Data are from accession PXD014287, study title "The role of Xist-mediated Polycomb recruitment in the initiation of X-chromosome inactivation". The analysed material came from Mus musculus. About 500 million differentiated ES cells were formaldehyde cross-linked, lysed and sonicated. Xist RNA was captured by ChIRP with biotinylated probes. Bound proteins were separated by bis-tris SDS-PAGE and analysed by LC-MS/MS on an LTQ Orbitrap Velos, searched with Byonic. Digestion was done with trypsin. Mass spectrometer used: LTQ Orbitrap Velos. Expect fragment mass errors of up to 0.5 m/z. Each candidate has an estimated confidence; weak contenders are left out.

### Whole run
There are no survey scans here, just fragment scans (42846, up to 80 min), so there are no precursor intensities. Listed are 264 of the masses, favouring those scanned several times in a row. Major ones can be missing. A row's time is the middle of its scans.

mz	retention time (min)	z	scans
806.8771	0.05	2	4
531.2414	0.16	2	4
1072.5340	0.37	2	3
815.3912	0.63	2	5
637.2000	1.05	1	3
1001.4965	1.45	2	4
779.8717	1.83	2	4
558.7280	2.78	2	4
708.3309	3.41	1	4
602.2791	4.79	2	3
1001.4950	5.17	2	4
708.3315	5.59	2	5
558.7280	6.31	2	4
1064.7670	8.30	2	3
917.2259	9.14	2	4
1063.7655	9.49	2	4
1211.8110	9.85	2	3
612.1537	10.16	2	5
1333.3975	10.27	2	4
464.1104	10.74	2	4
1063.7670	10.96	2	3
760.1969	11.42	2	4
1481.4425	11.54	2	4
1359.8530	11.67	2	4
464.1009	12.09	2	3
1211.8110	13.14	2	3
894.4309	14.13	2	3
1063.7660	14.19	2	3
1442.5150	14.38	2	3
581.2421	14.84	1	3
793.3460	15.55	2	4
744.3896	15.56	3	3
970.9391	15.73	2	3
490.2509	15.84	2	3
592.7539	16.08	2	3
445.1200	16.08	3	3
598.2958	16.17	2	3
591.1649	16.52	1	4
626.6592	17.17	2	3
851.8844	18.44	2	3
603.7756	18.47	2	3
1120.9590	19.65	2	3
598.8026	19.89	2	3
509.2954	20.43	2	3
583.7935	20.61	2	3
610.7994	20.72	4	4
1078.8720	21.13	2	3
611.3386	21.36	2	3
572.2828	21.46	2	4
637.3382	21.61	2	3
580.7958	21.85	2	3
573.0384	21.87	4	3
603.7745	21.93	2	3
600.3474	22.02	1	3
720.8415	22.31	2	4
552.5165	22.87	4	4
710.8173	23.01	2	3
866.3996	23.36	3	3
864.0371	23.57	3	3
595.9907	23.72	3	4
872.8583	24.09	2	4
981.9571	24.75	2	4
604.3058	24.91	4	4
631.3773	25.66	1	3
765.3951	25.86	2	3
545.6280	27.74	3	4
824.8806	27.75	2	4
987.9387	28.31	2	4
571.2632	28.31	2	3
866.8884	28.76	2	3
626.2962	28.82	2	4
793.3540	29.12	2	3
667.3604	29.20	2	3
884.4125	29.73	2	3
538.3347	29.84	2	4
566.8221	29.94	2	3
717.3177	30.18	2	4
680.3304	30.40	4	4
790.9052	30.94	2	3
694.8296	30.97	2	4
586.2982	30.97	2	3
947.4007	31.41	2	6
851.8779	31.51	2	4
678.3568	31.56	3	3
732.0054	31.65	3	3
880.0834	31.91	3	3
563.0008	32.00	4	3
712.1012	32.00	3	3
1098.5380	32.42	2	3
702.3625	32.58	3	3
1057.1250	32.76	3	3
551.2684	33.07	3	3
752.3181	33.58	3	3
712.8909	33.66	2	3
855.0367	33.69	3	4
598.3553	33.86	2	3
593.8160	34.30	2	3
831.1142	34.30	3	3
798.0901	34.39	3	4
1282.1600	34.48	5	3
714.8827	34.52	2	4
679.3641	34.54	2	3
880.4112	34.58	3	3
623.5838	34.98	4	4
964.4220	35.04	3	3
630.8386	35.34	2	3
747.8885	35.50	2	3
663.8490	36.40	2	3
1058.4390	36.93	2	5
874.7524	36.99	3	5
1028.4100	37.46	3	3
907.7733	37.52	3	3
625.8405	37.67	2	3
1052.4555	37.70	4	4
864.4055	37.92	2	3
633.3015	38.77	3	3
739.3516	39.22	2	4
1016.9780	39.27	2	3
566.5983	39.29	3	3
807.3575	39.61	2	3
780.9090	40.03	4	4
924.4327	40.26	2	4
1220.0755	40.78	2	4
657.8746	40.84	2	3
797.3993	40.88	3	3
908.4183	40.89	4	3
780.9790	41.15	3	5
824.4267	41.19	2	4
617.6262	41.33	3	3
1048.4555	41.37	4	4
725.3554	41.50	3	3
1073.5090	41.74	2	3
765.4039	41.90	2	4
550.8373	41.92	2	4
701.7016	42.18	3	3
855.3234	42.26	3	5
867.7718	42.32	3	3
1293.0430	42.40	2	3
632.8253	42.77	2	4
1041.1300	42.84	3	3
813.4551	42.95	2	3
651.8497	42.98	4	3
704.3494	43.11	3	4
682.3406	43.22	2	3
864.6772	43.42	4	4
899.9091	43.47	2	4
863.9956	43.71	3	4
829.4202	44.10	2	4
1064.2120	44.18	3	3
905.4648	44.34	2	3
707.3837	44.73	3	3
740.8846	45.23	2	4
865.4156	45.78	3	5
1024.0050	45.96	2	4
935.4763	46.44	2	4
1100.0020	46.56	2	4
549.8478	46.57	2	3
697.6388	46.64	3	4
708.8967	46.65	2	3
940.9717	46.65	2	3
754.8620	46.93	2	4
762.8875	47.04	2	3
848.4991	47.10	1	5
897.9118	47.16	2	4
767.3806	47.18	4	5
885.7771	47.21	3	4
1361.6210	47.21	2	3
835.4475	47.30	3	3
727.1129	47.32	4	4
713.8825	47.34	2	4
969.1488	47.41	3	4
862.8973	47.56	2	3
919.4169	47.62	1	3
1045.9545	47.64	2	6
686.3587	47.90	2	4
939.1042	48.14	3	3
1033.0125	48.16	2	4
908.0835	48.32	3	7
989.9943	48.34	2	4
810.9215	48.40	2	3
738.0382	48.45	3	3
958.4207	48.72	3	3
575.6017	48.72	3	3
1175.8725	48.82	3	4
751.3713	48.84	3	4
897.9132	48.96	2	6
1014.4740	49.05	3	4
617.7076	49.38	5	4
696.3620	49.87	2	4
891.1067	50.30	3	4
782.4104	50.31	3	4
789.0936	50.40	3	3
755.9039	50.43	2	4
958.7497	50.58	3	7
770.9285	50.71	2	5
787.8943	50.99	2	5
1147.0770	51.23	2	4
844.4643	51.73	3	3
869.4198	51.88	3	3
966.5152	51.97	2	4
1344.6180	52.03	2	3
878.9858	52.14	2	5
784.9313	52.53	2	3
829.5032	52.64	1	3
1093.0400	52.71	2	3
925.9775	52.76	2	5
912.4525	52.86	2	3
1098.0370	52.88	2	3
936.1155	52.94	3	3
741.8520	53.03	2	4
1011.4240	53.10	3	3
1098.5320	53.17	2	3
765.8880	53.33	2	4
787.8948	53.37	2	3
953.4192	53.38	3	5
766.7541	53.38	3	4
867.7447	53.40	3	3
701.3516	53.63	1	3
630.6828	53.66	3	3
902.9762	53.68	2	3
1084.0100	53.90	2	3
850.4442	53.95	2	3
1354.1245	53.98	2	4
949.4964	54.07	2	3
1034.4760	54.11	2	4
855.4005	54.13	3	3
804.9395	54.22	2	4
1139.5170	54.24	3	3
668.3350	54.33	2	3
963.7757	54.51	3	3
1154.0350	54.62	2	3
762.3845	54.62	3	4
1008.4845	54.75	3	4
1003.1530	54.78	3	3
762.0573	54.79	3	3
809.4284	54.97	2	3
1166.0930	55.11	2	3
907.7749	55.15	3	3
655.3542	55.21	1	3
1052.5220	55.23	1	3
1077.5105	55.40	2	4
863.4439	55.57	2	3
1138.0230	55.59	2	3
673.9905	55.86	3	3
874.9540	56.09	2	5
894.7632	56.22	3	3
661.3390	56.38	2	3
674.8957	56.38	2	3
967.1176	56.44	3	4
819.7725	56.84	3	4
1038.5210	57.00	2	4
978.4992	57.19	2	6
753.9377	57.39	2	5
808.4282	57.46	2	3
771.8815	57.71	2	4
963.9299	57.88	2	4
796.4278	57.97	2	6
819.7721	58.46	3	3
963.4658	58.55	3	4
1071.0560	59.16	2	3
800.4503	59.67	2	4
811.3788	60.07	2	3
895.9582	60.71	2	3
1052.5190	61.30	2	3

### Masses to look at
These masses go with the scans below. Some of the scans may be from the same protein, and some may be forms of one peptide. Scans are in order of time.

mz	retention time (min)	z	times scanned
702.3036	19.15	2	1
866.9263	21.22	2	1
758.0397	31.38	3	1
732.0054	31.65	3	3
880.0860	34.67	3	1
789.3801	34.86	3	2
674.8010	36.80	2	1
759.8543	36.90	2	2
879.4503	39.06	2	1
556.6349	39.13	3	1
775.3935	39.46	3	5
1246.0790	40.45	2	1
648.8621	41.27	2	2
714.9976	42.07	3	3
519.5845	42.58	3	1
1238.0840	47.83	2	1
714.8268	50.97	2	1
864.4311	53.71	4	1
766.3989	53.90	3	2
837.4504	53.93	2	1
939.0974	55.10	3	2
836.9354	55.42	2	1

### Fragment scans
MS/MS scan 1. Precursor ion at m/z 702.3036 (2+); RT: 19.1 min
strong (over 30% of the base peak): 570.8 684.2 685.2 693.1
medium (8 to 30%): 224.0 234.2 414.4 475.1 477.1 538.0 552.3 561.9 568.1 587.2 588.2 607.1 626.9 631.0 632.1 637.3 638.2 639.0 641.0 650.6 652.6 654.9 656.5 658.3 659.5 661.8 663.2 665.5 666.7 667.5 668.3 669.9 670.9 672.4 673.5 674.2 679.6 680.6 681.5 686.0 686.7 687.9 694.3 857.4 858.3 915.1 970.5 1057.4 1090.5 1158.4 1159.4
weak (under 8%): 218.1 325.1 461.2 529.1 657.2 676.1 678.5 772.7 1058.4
Sequences that fit:
1) AC(+71.04)TSLYSEEDSK: 0.99
Fragment matches: [(234.2, "y2"), (607.1, "y5"), (857.4, "y7"), (970.5, "y8"), (1057.4, "y9"), (1158.4, "y10"), (461.2, "y4-17"), (676.1, "y6-18"), (570.8, "y10-18^2"), (218.1, "a2"), (693.1, "prec-18^2"), (858.3, "y7 M+1"), (1058.4, "y9 M+1"), (1159.4, "y10 M+1")]

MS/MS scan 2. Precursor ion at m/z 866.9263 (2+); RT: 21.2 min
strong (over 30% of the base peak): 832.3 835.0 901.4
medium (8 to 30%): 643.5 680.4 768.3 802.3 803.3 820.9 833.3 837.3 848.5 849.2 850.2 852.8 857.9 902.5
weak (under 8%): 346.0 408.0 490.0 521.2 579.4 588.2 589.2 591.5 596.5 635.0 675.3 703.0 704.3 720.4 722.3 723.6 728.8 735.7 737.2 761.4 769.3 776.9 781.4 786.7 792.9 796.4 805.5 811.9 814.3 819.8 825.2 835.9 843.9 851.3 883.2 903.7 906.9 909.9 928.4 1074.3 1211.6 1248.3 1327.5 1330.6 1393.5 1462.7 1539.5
Sequences that fit:
1) AAM(+15.99)LGQEDPPQHGLPR: 0.90
Fragment matches: [(579.4, "y5"), (901.4, "y8"), (588.2, "b6"), (832.3, "b8"), (814.3, "b8-18"), (857.9, "prec-18^2"), (833.3, "b8 M+1"), (902.5, "y8 M+1")]

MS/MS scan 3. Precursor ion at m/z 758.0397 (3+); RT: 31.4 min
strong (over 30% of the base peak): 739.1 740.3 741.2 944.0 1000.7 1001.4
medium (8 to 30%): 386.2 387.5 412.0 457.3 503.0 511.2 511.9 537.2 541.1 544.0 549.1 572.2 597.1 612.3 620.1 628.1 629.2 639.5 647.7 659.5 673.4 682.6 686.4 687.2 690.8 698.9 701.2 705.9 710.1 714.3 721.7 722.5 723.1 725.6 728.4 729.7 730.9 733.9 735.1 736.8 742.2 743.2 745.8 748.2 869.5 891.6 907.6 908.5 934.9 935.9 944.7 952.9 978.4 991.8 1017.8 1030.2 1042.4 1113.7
Sequences that fit:
1) AQTQRPN(+0.98)LIGLTSGDM(+15.99)DANPR: 0.40
2) AQ(+0.98)TQRPNLIGLTSGDM(+15.99)DANPR: 0.30
3) AQTQ(+0.98)RPNLIGLTSGDM(+15.99)DANPR: 0.15
4) something unlisted: 0.15
Fragment matches, assuming the first: [(386.2, "y3"), (457.3, "y4"), (572.2, "y5"), (891.6, "y8"), (978.4, "y9"), (597.1, "y11^2"), (541.1, "b10^2"), (908.5, "b17^2"), (944.0, "b18^2"), (1000.7, "b19^2")]

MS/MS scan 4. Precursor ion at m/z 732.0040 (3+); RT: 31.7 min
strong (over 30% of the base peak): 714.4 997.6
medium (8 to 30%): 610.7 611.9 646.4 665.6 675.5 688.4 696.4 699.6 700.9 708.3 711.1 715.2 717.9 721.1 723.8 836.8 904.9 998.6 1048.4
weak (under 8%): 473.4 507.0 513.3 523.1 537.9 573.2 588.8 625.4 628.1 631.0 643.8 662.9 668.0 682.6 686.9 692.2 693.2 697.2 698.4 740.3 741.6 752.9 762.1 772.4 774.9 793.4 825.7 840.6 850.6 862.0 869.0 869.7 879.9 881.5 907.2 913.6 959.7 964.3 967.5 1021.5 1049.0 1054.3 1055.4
Sequences that fit:
1) VTGEADVEFATHEDAVAAM(+15.99)SK: 0.75
2) something unlisted: 0.25
Fragment matches: [(523.1, "y5"), (904.9, "y17^2"), (646.4, "y18^3"), (997.6, "y19^2"), (665.6, "y19^3"), (1048.4, "y20^2"), (573.2, "b6"), (836.8, "b16^2"), (688.4, "y13-18^2")]

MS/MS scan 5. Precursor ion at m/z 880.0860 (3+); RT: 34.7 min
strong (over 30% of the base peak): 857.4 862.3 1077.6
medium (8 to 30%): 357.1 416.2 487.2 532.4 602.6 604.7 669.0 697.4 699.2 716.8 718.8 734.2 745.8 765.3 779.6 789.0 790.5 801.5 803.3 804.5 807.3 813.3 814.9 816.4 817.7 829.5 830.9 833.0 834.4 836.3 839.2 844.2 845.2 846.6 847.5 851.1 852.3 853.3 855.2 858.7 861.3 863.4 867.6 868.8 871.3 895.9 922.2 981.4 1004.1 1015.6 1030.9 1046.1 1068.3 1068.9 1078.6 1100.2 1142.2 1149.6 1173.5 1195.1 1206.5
Sequences that fit:
1) (+42.01)-SNLKPDVEHC(+71.04)TGAGTGSPLEEEVR: 0.90
Fragment matches: [(532.4, "y4"), (871.3, "y7"), (1015.6, "y9"), (1173.5, "y11"), (789.0, "y15^2"), (857.4, "y16^2"), (922.2, "y17^2"), (1077.6, "y20^2"), (357.1, "b3"), (697.4, "b6")]

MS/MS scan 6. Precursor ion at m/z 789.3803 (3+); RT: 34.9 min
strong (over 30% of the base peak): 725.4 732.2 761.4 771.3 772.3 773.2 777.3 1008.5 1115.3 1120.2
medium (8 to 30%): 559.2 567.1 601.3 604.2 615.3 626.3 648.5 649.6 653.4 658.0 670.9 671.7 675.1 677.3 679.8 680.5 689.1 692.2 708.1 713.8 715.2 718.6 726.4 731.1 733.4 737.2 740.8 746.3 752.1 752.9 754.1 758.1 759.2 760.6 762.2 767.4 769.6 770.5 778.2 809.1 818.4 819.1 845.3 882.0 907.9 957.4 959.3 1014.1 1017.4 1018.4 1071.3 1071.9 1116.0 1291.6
Sequences that fit:
1) HSDLITKEASFEYLQNEGER: 0.90
Fragment matches: [(604.2, "y5"), (732.2, "y6"), (845.3, "y7"), (1008.5, "y8"), (957.4, "y16^2"), (1014.1, "y17^2"), (1115.3, "y19^2"), (615.3, "b11^2"), (679.8, "b12^2"), (761.4, "b13^2"), (882.0, "b15^2")]

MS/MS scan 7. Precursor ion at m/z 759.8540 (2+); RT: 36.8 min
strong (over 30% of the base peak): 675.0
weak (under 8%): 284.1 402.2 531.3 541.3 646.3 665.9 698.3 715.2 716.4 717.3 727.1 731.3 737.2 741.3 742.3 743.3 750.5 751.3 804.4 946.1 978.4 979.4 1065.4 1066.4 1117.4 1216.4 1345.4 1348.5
Sequences that fit:
1) GLPWSC(+71.04)SADEVQR: 0.99
Fragment matches: [(402.2, "y3"), (531.3, "y4"), (646.3, "y5"), (804.4, "y7"), (978.4, "y8"), (1065.4, "y9"), (675.0, "y11^2"), (731.3, "y12^2"), (541.3, "b5"), (1117.4, "b10"), (665.9, "y11-18^2"), (979.4, "y8 M+1"), (1066.4, "y9 M+1")]

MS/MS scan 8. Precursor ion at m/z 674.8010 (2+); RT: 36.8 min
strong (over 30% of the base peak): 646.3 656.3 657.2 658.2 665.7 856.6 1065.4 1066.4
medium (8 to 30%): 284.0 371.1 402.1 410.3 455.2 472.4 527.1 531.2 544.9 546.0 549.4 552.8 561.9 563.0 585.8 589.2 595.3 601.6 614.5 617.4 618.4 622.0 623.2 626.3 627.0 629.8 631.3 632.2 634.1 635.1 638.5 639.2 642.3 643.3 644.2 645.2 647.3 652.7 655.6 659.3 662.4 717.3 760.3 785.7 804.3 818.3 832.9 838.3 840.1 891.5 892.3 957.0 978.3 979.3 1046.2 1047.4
Compared with scan 7, this peptide measures about 170.11 Da lighter. Shared peaks include scan 7's y3, y4, y5, y7, y8 and y9. Shifted by that mass: scan 7's b5 to 371.1 (b3 here).
Sequences that fit:
1) PWSC(+71.04)SADEVQR: 0.99
Fragment matches: [(402.1, "y3"), (531.2, "y4"), (646.3, "y5"), (717.3, "y6"), (804.3, "y7"), (978.3, "y8"), (1065.4, "y9"), (626.3, "y10^2"), (284.0, "b2"), (371.1, "b3"), (544.9, "b4"), (818.3, "b7"), (1046.2, "b9"), (527.1, "b4-18"), (665.7, "prec-18^2"), (546.0, "b4 M+1"), (647.3, "y5 M+1"), (1066.4, "y9 M+1")]

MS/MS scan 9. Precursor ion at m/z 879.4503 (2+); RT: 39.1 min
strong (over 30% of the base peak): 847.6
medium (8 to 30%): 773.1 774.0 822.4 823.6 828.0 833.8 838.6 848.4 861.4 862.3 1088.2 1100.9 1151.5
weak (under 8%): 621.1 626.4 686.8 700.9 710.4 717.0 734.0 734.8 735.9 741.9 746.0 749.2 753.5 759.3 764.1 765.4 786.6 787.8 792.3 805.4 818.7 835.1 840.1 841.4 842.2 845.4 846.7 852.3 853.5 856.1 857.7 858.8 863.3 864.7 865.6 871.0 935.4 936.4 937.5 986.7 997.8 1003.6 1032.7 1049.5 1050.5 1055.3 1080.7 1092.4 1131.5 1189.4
Sequences that fit:
1) (-17.03)-QGSLHGM(+15.99)LINTPYVTK: 0.90
Fragment matches: [(822.4, "y7"), (935.4, "y8"), (710.4, "b7"), (936.4, "b9"), (1050.5, "b10"), (1151.5, "b11")]

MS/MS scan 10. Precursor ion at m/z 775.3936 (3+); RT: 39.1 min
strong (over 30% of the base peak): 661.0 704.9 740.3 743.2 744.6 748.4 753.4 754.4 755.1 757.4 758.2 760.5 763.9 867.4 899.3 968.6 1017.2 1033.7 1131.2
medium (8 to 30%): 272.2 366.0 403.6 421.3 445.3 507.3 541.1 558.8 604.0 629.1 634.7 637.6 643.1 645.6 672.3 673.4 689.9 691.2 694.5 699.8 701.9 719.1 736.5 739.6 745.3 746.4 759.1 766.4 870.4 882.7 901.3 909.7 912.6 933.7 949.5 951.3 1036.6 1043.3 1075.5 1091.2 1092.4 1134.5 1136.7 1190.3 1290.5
Sequences that fit:
1) SRTESITATSPASMVGGKPGSFR: 0.90
Fragment matches: [(691.2, "y6"), (748.4, "y7"), (1290.5, "y13"), (740.3, "y15^2"), (882.7, "y18^2"), (661.0, "y20^3"), (694.5, "y21^3"), (760.5, "b15^2"), (1075.5, "b22^2"), (757.4, "b7-18"), (701.9, "b14-18^2"), (949.5, "b20-18^2"), (645.6, "b13^2 or y13^2"), (758.2, "b7-18 M+1")]

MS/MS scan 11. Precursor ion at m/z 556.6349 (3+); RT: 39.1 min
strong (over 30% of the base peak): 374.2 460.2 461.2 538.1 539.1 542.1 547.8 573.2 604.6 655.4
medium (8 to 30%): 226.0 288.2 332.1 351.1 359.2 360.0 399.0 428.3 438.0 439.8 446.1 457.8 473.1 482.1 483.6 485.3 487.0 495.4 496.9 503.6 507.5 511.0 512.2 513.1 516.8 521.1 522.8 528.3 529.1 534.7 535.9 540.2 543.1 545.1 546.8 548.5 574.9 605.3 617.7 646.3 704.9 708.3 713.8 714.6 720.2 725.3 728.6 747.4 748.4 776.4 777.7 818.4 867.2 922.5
Sequences that fit:
1) LQISHEAAAC(+71.04)ITALR: 0.99
Fragment matches: [(288.2, "y2"), (359.2, "y3"), (460.2, "y4"), (573.2, "y5"), (374.2, "y6^2"), (818.4, "y7"), (713.8, "y13^2"), (708.3, "b6"), (548.5, "b10^2"), (604.6, "b11^2"), (655.4, "b12^2"), (747.4, "y6 or b14^2")]

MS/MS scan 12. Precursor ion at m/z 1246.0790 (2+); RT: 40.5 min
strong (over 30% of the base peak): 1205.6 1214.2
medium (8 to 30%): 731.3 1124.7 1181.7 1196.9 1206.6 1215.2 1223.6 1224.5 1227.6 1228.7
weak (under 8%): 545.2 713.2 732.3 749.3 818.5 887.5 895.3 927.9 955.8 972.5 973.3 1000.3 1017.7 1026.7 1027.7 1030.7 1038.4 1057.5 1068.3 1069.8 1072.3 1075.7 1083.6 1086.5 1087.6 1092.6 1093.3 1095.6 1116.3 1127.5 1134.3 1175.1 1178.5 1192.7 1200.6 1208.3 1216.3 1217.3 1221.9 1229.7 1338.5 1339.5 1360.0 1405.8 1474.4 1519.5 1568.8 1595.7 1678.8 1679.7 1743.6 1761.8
Sequences that fit:
1) NELTYQM(+15.99)EQDHNLQSVLQER: 0.99
Fragment matches: [(545.2, "y4"), (972.5, "y8"), (1086.5, "y9"), (1223.6, "y10"), (1338.5, "y11"), (1595.7, "y13"), (1124.7, "y18^2"), (749.3, "b6"), (1519.5, "b12"), (1205.6, "y10-18"), (1743.6, "b14-17"), (731.3, "y6 or b6-18"), (973.3, "y8 M+1"), (1087.6, "y9 M+1"), (1206.6, "y10-18 M+1"), (1224.5, "y10 M+1"), (1339.5, "y11 M+1")]

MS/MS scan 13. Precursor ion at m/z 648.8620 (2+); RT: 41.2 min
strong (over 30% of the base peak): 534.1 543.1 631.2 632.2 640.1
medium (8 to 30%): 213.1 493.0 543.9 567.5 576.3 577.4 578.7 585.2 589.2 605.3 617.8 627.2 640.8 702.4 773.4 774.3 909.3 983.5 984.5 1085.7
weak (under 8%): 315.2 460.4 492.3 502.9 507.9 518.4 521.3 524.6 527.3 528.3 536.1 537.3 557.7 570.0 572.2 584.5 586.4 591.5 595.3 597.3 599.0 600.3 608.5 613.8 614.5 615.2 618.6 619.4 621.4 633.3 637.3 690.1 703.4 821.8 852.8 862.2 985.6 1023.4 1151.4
Sequences that fit:
1) PDTPLALEANKK: 0.99
Fragment matches: [(589.2, "y5"), (702.4, "y6"), (773.4, "y7"), (983.5, "y9"), (492.3, "y9^2"), (543.1, "y10^2"), (600.3, "y11^2"), (213.1, "b2"), (595.3, "b6"), (572.2, "y5-17"), (640.1, "prec-18^2"), (640.8, "prec-17^2"), (703.4, "y6 M+1"), (774.3, "y7 M+1")]

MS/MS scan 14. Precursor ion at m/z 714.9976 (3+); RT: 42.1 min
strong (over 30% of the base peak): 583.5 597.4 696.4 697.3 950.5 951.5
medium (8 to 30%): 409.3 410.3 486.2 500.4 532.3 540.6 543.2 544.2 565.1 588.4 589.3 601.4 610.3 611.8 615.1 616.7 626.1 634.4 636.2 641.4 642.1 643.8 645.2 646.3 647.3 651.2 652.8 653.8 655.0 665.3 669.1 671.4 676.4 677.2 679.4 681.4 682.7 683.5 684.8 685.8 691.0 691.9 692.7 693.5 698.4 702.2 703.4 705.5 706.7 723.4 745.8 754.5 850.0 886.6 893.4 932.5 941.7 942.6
Sequences that fit:
1) NQQDDGKM(+15.99)FIGGLSWDTSK: 0.99
Fragment matches: [(636.2, "y5"), (723.4, "y6"), (893.4, "y8"), (950.5, "y9"), (679.4, "y12^2"), (486.2, "b4"), (601.4, "b5"), (597.4, "b10^2"), (754.5, "b14^2"), (951.5, "y9 M+1")]

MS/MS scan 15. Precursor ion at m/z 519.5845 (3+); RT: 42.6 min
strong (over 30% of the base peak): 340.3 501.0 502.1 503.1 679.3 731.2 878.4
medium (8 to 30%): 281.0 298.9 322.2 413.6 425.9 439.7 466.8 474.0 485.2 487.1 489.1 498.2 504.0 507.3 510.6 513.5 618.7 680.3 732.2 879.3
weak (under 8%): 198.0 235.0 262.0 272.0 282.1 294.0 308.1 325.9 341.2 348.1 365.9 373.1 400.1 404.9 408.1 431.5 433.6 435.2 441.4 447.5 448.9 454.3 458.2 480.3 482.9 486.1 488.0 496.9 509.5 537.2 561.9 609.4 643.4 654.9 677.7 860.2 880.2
Sequences that fit:
1) KAESAEDFPM(+15.99)LFR: 0.95
Fragment matches: [(322.2, "y2"), (435.2, "y3"), (679.3, "y5"), (340.3, "y5^2"), (413.6, "y6^2"), (487.1, "b5"), (731.2, "b7"), (878.4, "b8"), (439.7, "b8^2"), (561.9, "b10^2"), (618.7, "b11^2"), (680.3, "y5 M+1"), (732.2, "b7 M+1"), (879.3, "b8 M+1")]

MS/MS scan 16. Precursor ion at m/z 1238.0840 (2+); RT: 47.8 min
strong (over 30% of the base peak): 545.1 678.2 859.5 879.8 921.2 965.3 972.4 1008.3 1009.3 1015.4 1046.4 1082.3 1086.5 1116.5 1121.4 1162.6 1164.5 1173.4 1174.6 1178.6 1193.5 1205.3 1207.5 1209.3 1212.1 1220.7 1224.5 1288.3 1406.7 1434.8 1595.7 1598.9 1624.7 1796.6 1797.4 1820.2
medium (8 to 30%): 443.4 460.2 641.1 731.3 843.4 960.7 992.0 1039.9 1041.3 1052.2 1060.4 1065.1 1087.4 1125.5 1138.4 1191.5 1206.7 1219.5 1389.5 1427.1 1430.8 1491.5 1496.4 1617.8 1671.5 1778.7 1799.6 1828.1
Against scan 12, this peptide measures about 15.99 Da lighter. Recurring here: scan 12's y4, y8, y9 and y13. Moved by the same mass, divided by the ion's charge: that scan's y18^2 to 1116.5.
Sequences that fit:
1) NELTYQMEQDHNLQSVLQER: 0.90
Fragment matches: [(545.1, "y4"), (731.3, "y6"), (859.5, "y7"), (972.4, "y8"), (1086.5, "y9"), (1595.7, "y13"), (1060.4, "y17^2"), (1116.5, "y18^2"), (1009.3, "b8"), (1389.5, "b11"), (1087.4, "y9 M+1")]

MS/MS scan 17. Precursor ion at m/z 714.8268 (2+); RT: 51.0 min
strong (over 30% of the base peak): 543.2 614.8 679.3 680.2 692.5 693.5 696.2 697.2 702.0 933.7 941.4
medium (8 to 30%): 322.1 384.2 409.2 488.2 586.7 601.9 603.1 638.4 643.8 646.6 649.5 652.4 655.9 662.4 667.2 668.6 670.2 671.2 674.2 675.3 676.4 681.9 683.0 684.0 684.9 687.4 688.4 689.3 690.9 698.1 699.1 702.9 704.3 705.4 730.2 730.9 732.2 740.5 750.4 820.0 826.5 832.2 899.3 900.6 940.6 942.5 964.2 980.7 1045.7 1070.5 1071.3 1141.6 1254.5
Relative to scan 15, this peptide measures about 128.09 Da lighter. Recurring here: that scan's y2 and y5. Moved by the same mass: that scan's b7 to 603.1 (b6 here), b8 to 750.4 (b7 here).
Sequences that fit:
1) AESAEDFPM(+15.99)LFR: 0.99
Fragment matches: [(322.1, "y2"), (679.3, "y5"), (826.5, "y6"), (941.4, "y7"), (1070.5, "y8"), (1141.6, "y9"), (614.8, "y10^2"), (488.2, "b5"), (603.1, "b6"), (750.4, "b7"), (1254.5, "b11"), (662.4, "y5-17"), (732.2, "b7-18"), (680.2, "y5 M+1"), (942.5, "y7 M+1")]

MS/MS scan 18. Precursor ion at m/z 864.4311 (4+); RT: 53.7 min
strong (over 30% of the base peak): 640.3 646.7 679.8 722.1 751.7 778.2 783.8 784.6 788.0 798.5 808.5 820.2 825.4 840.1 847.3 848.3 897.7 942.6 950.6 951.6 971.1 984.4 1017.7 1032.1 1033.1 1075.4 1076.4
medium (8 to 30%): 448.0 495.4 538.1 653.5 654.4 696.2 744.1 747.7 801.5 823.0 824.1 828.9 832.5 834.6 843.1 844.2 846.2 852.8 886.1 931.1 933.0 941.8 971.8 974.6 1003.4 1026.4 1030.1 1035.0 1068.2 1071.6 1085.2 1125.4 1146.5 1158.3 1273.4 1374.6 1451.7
Sequences that fit:
1) GLKPVPDDEVIDLYGGTQHIPLYQM(+15.99)SGFYGK isolated at M+1: 0.85
2) something unlisted: 0.15
Fragment matches: [(843.1, "y14^2"), (950.6, "y17^2"), (1032.1, "y18^2"), (495.4, "b5"), (778.2, "b14^2"), (933.0, "b25^3"), (1030.1, "b28^3"), (1146.5, "y20^2 or b11-17"), (1374.6, "y24^2 or b13-17")]

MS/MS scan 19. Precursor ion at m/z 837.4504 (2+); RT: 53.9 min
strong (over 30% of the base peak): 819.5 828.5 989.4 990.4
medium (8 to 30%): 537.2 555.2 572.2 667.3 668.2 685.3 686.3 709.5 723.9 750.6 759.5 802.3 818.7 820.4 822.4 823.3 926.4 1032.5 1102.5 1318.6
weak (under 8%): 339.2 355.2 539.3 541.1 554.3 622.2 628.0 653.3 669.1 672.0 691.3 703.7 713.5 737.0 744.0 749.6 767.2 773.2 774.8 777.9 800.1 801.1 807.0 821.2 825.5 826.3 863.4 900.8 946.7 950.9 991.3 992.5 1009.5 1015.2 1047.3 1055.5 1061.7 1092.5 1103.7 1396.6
Sequences that fit:
1) QVQSEIPGSPIFLMK: 0.99
Fragment matches: [(989.4, "y9"), (1102.5, "y10"), (1318.6, "y12"), (723.9, "y13^2"), (572.2, "b5"), (685.3, "b6"), (926.4, "b9"), (1396.6, "b13"), (339.2, "b3-17"), (554.3, "b5-18"), (555.2, "b5-17"), (667.3, "b6-18"), (668.2, "b6-17"), (822.4, "b8-17"), (828.5, "prec-18^2"), (669.1, "b6-17 M+1"), (686.3, "b6 M+1"), (990.4, "y9 M+1"), (1103.7, "y10 M+1")]

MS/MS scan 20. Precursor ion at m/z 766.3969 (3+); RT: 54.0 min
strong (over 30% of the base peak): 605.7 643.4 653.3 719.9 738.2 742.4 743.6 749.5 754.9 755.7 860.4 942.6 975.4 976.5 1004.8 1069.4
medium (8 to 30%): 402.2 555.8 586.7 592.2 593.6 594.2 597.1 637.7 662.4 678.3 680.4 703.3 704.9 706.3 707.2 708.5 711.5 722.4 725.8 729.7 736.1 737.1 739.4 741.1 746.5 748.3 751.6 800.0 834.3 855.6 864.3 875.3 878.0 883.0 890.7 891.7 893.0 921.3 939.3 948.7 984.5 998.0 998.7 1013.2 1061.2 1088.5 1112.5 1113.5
Sequences that fit:
1) ADREVFFM(+15.99)NTQSIVQLVQR: 0.99
Fragment matches: [(402.2, "y3"), (643.4, "y5"), (742.4, "y6"), (855.6, "y7"), (942.6, "y8"), (586.7, "y10^2"), (864.3, "y14^2"), (678.3, "b11^2"), (948.7, "b16^2"), (998.0, "b17^2")]

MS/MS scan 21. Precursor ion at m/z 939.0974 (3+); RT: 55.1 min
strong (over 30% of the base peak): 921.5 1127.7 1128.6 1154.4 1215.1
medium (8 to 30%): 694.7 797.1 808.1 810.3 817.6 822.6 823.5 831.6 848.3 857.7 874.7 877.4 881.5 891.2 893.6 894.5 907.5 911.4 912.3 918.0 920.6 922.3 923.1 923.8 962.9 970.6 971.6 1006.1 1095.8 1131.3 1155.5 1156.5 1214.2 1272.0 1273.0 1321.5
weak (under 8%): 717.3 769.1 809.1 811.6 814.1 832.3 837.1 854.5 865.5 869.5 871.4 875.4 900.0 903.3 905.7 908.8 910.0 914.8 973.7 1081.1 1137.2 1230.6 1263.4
Sequences that fit:
1) SSVNC(+71.04)PFSSQDM(+15.99)KYPSPFFVFGEK: 0.90
Fragment matches: [(970.6, "y8"), (1154.4, "y10"), (797.1, "y13^2"), (854.5, "y14^2"), (1127.7, "y19^2"), (810.3, "y20^3"), (1272.0, "y21^2"), (848.3, "y21^3"), (1321.5, "y22^2"), (831.6, "b14^2"), (1155.5, "y10 M+1")]

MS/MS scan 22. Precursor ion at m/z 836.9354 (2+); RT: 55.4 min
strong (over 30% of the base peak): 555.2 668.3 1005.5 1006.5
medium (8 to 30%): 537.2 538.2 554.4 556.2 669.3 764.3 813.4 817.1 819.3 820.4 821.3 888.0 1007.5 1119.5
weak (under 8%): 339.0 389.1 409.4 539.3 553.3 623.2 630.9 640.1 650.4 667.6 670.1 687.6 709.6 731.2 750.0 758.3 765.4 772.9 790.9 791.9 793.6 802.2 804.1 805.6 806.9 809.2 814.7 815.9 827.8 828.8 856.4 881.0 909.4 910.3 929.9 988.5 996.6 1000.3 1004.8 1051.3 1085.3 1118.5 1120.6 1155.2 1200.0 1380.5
Sequences that fit:
1) (-17.03)-QVQSEIPGSPIFLM(+15.99)K: 0.99
Fragment matches: [(554.4, "y4"), (764.3, "y6"), (1005.5, "y9"), (1118.5, "y10"), (339.0, "b3"), (555.2, "b5"), (668.3, "b6"), (909.4, "b9"), (1119.5, "b11"), (389.1, "y3-18"), (537.2, "b5-18 or y4-17"), (556.2, "b5 M+1"), (669.3, "b6 M+1"), (910.3, "b9 M+1"), (1120.6, "b11 M+1")]

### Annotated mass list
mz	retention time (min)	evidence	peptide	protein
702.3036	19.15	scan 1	AC(+71.04)TSLYSEEDSK	Acacb
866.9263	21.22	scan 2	AAM(+15.99)LGQEDPPQHGLPR	Fasn
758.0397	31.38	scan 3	AQTQRPN(+0.98)LIGLTSGDM(+15.99)DANPR (site uncertain)	Rbm27
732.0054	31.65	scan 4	VTGEADVEFATHEDAVAAM(+15.99)SK (uncertain)	Hnrnph1, if the peptide is right
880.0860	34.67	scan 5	(+42.01)-SNLKPDVEHC(+71.04)TGAGTGSPLEEEVR	Rbpms2
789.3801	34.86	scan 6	HSDLITKEASFEYLQNEGER	Acacb
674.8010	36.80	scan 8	PWSC(+71.04)SADEVQR	Hnrnph1
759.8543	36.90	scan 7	GLPWSC(+71.04)SADEVQR	Hnrnph1
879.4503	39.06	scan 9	(-17.03)-QGSLHGM(+15.99)LINTPYVTK	Acacb
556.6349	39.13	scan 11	LQISHEAAAC(+71.04)ITALR	a variant or close relative of Dhx9
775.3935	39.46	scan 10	SRTESITATSPASMVGGKPGSFR	Irs1
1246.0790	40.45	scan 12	NELTYQM(+15.99)EQDHNLQSVLQER	Dhx9
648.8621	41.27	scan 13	PDTPLALEANKK	Ilf3
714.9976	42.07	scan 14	NQQDDGKM(+15.99)FIGGLSWDTSK	Hnrnpdl
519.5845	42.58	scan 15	KAESAEDFPM(+15.99)LFR	Acacb
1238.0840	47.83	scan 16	NELTYQMEQDHNLQSVLQER	Dhx9
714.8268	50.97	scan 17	AESAEDFPM(+15.99)LFR	Acacb
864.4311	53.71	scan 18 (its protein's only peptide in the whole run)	GLKPVPDDEVIDLYGGTQHIPLYQM(+15.99)SGFYGK isolated at M+1	Nt5dc2 (rests on one peptide)
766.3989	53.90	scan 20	ADREVFFM(+15.99)NTQSIVQLVQR	Acacb
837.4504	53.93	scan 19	QVQSEIPGSPIFLMK	Acacb
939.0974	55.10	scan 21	SSVNC(+71.04)PFSSQDM(+15.99)KYPSPFFVFGEK	Dhx9
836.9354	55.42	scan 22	(-17.03)-QVQSEIPGSPIFLM(+15.99)K	Acacb

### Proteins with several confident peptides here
- Scans 1, 6, 9, 15, 17, 19, 20 and 22: 7 peptides of Acetyl-CoA carboxylase 2 (Acacb, E9Q4Z2). These scans cover residues 456-483, 1089-1107, 1392-1403, 1538-1557 and 1674-1689 of its 2448 residues.
- Scans 7 and 8: 2 peptides of Heterogeneous nuclear ribonucleoprotein H (Hnrnph1, O35737). These scans cover residues 17-29 of its 449 residues. Scan 4 may belong here too.
- Scans 11, 12, 16 and 21: 3 peptides of ATP-dependent RNA helicase A (Dhx9, O70133) or of its close relatives.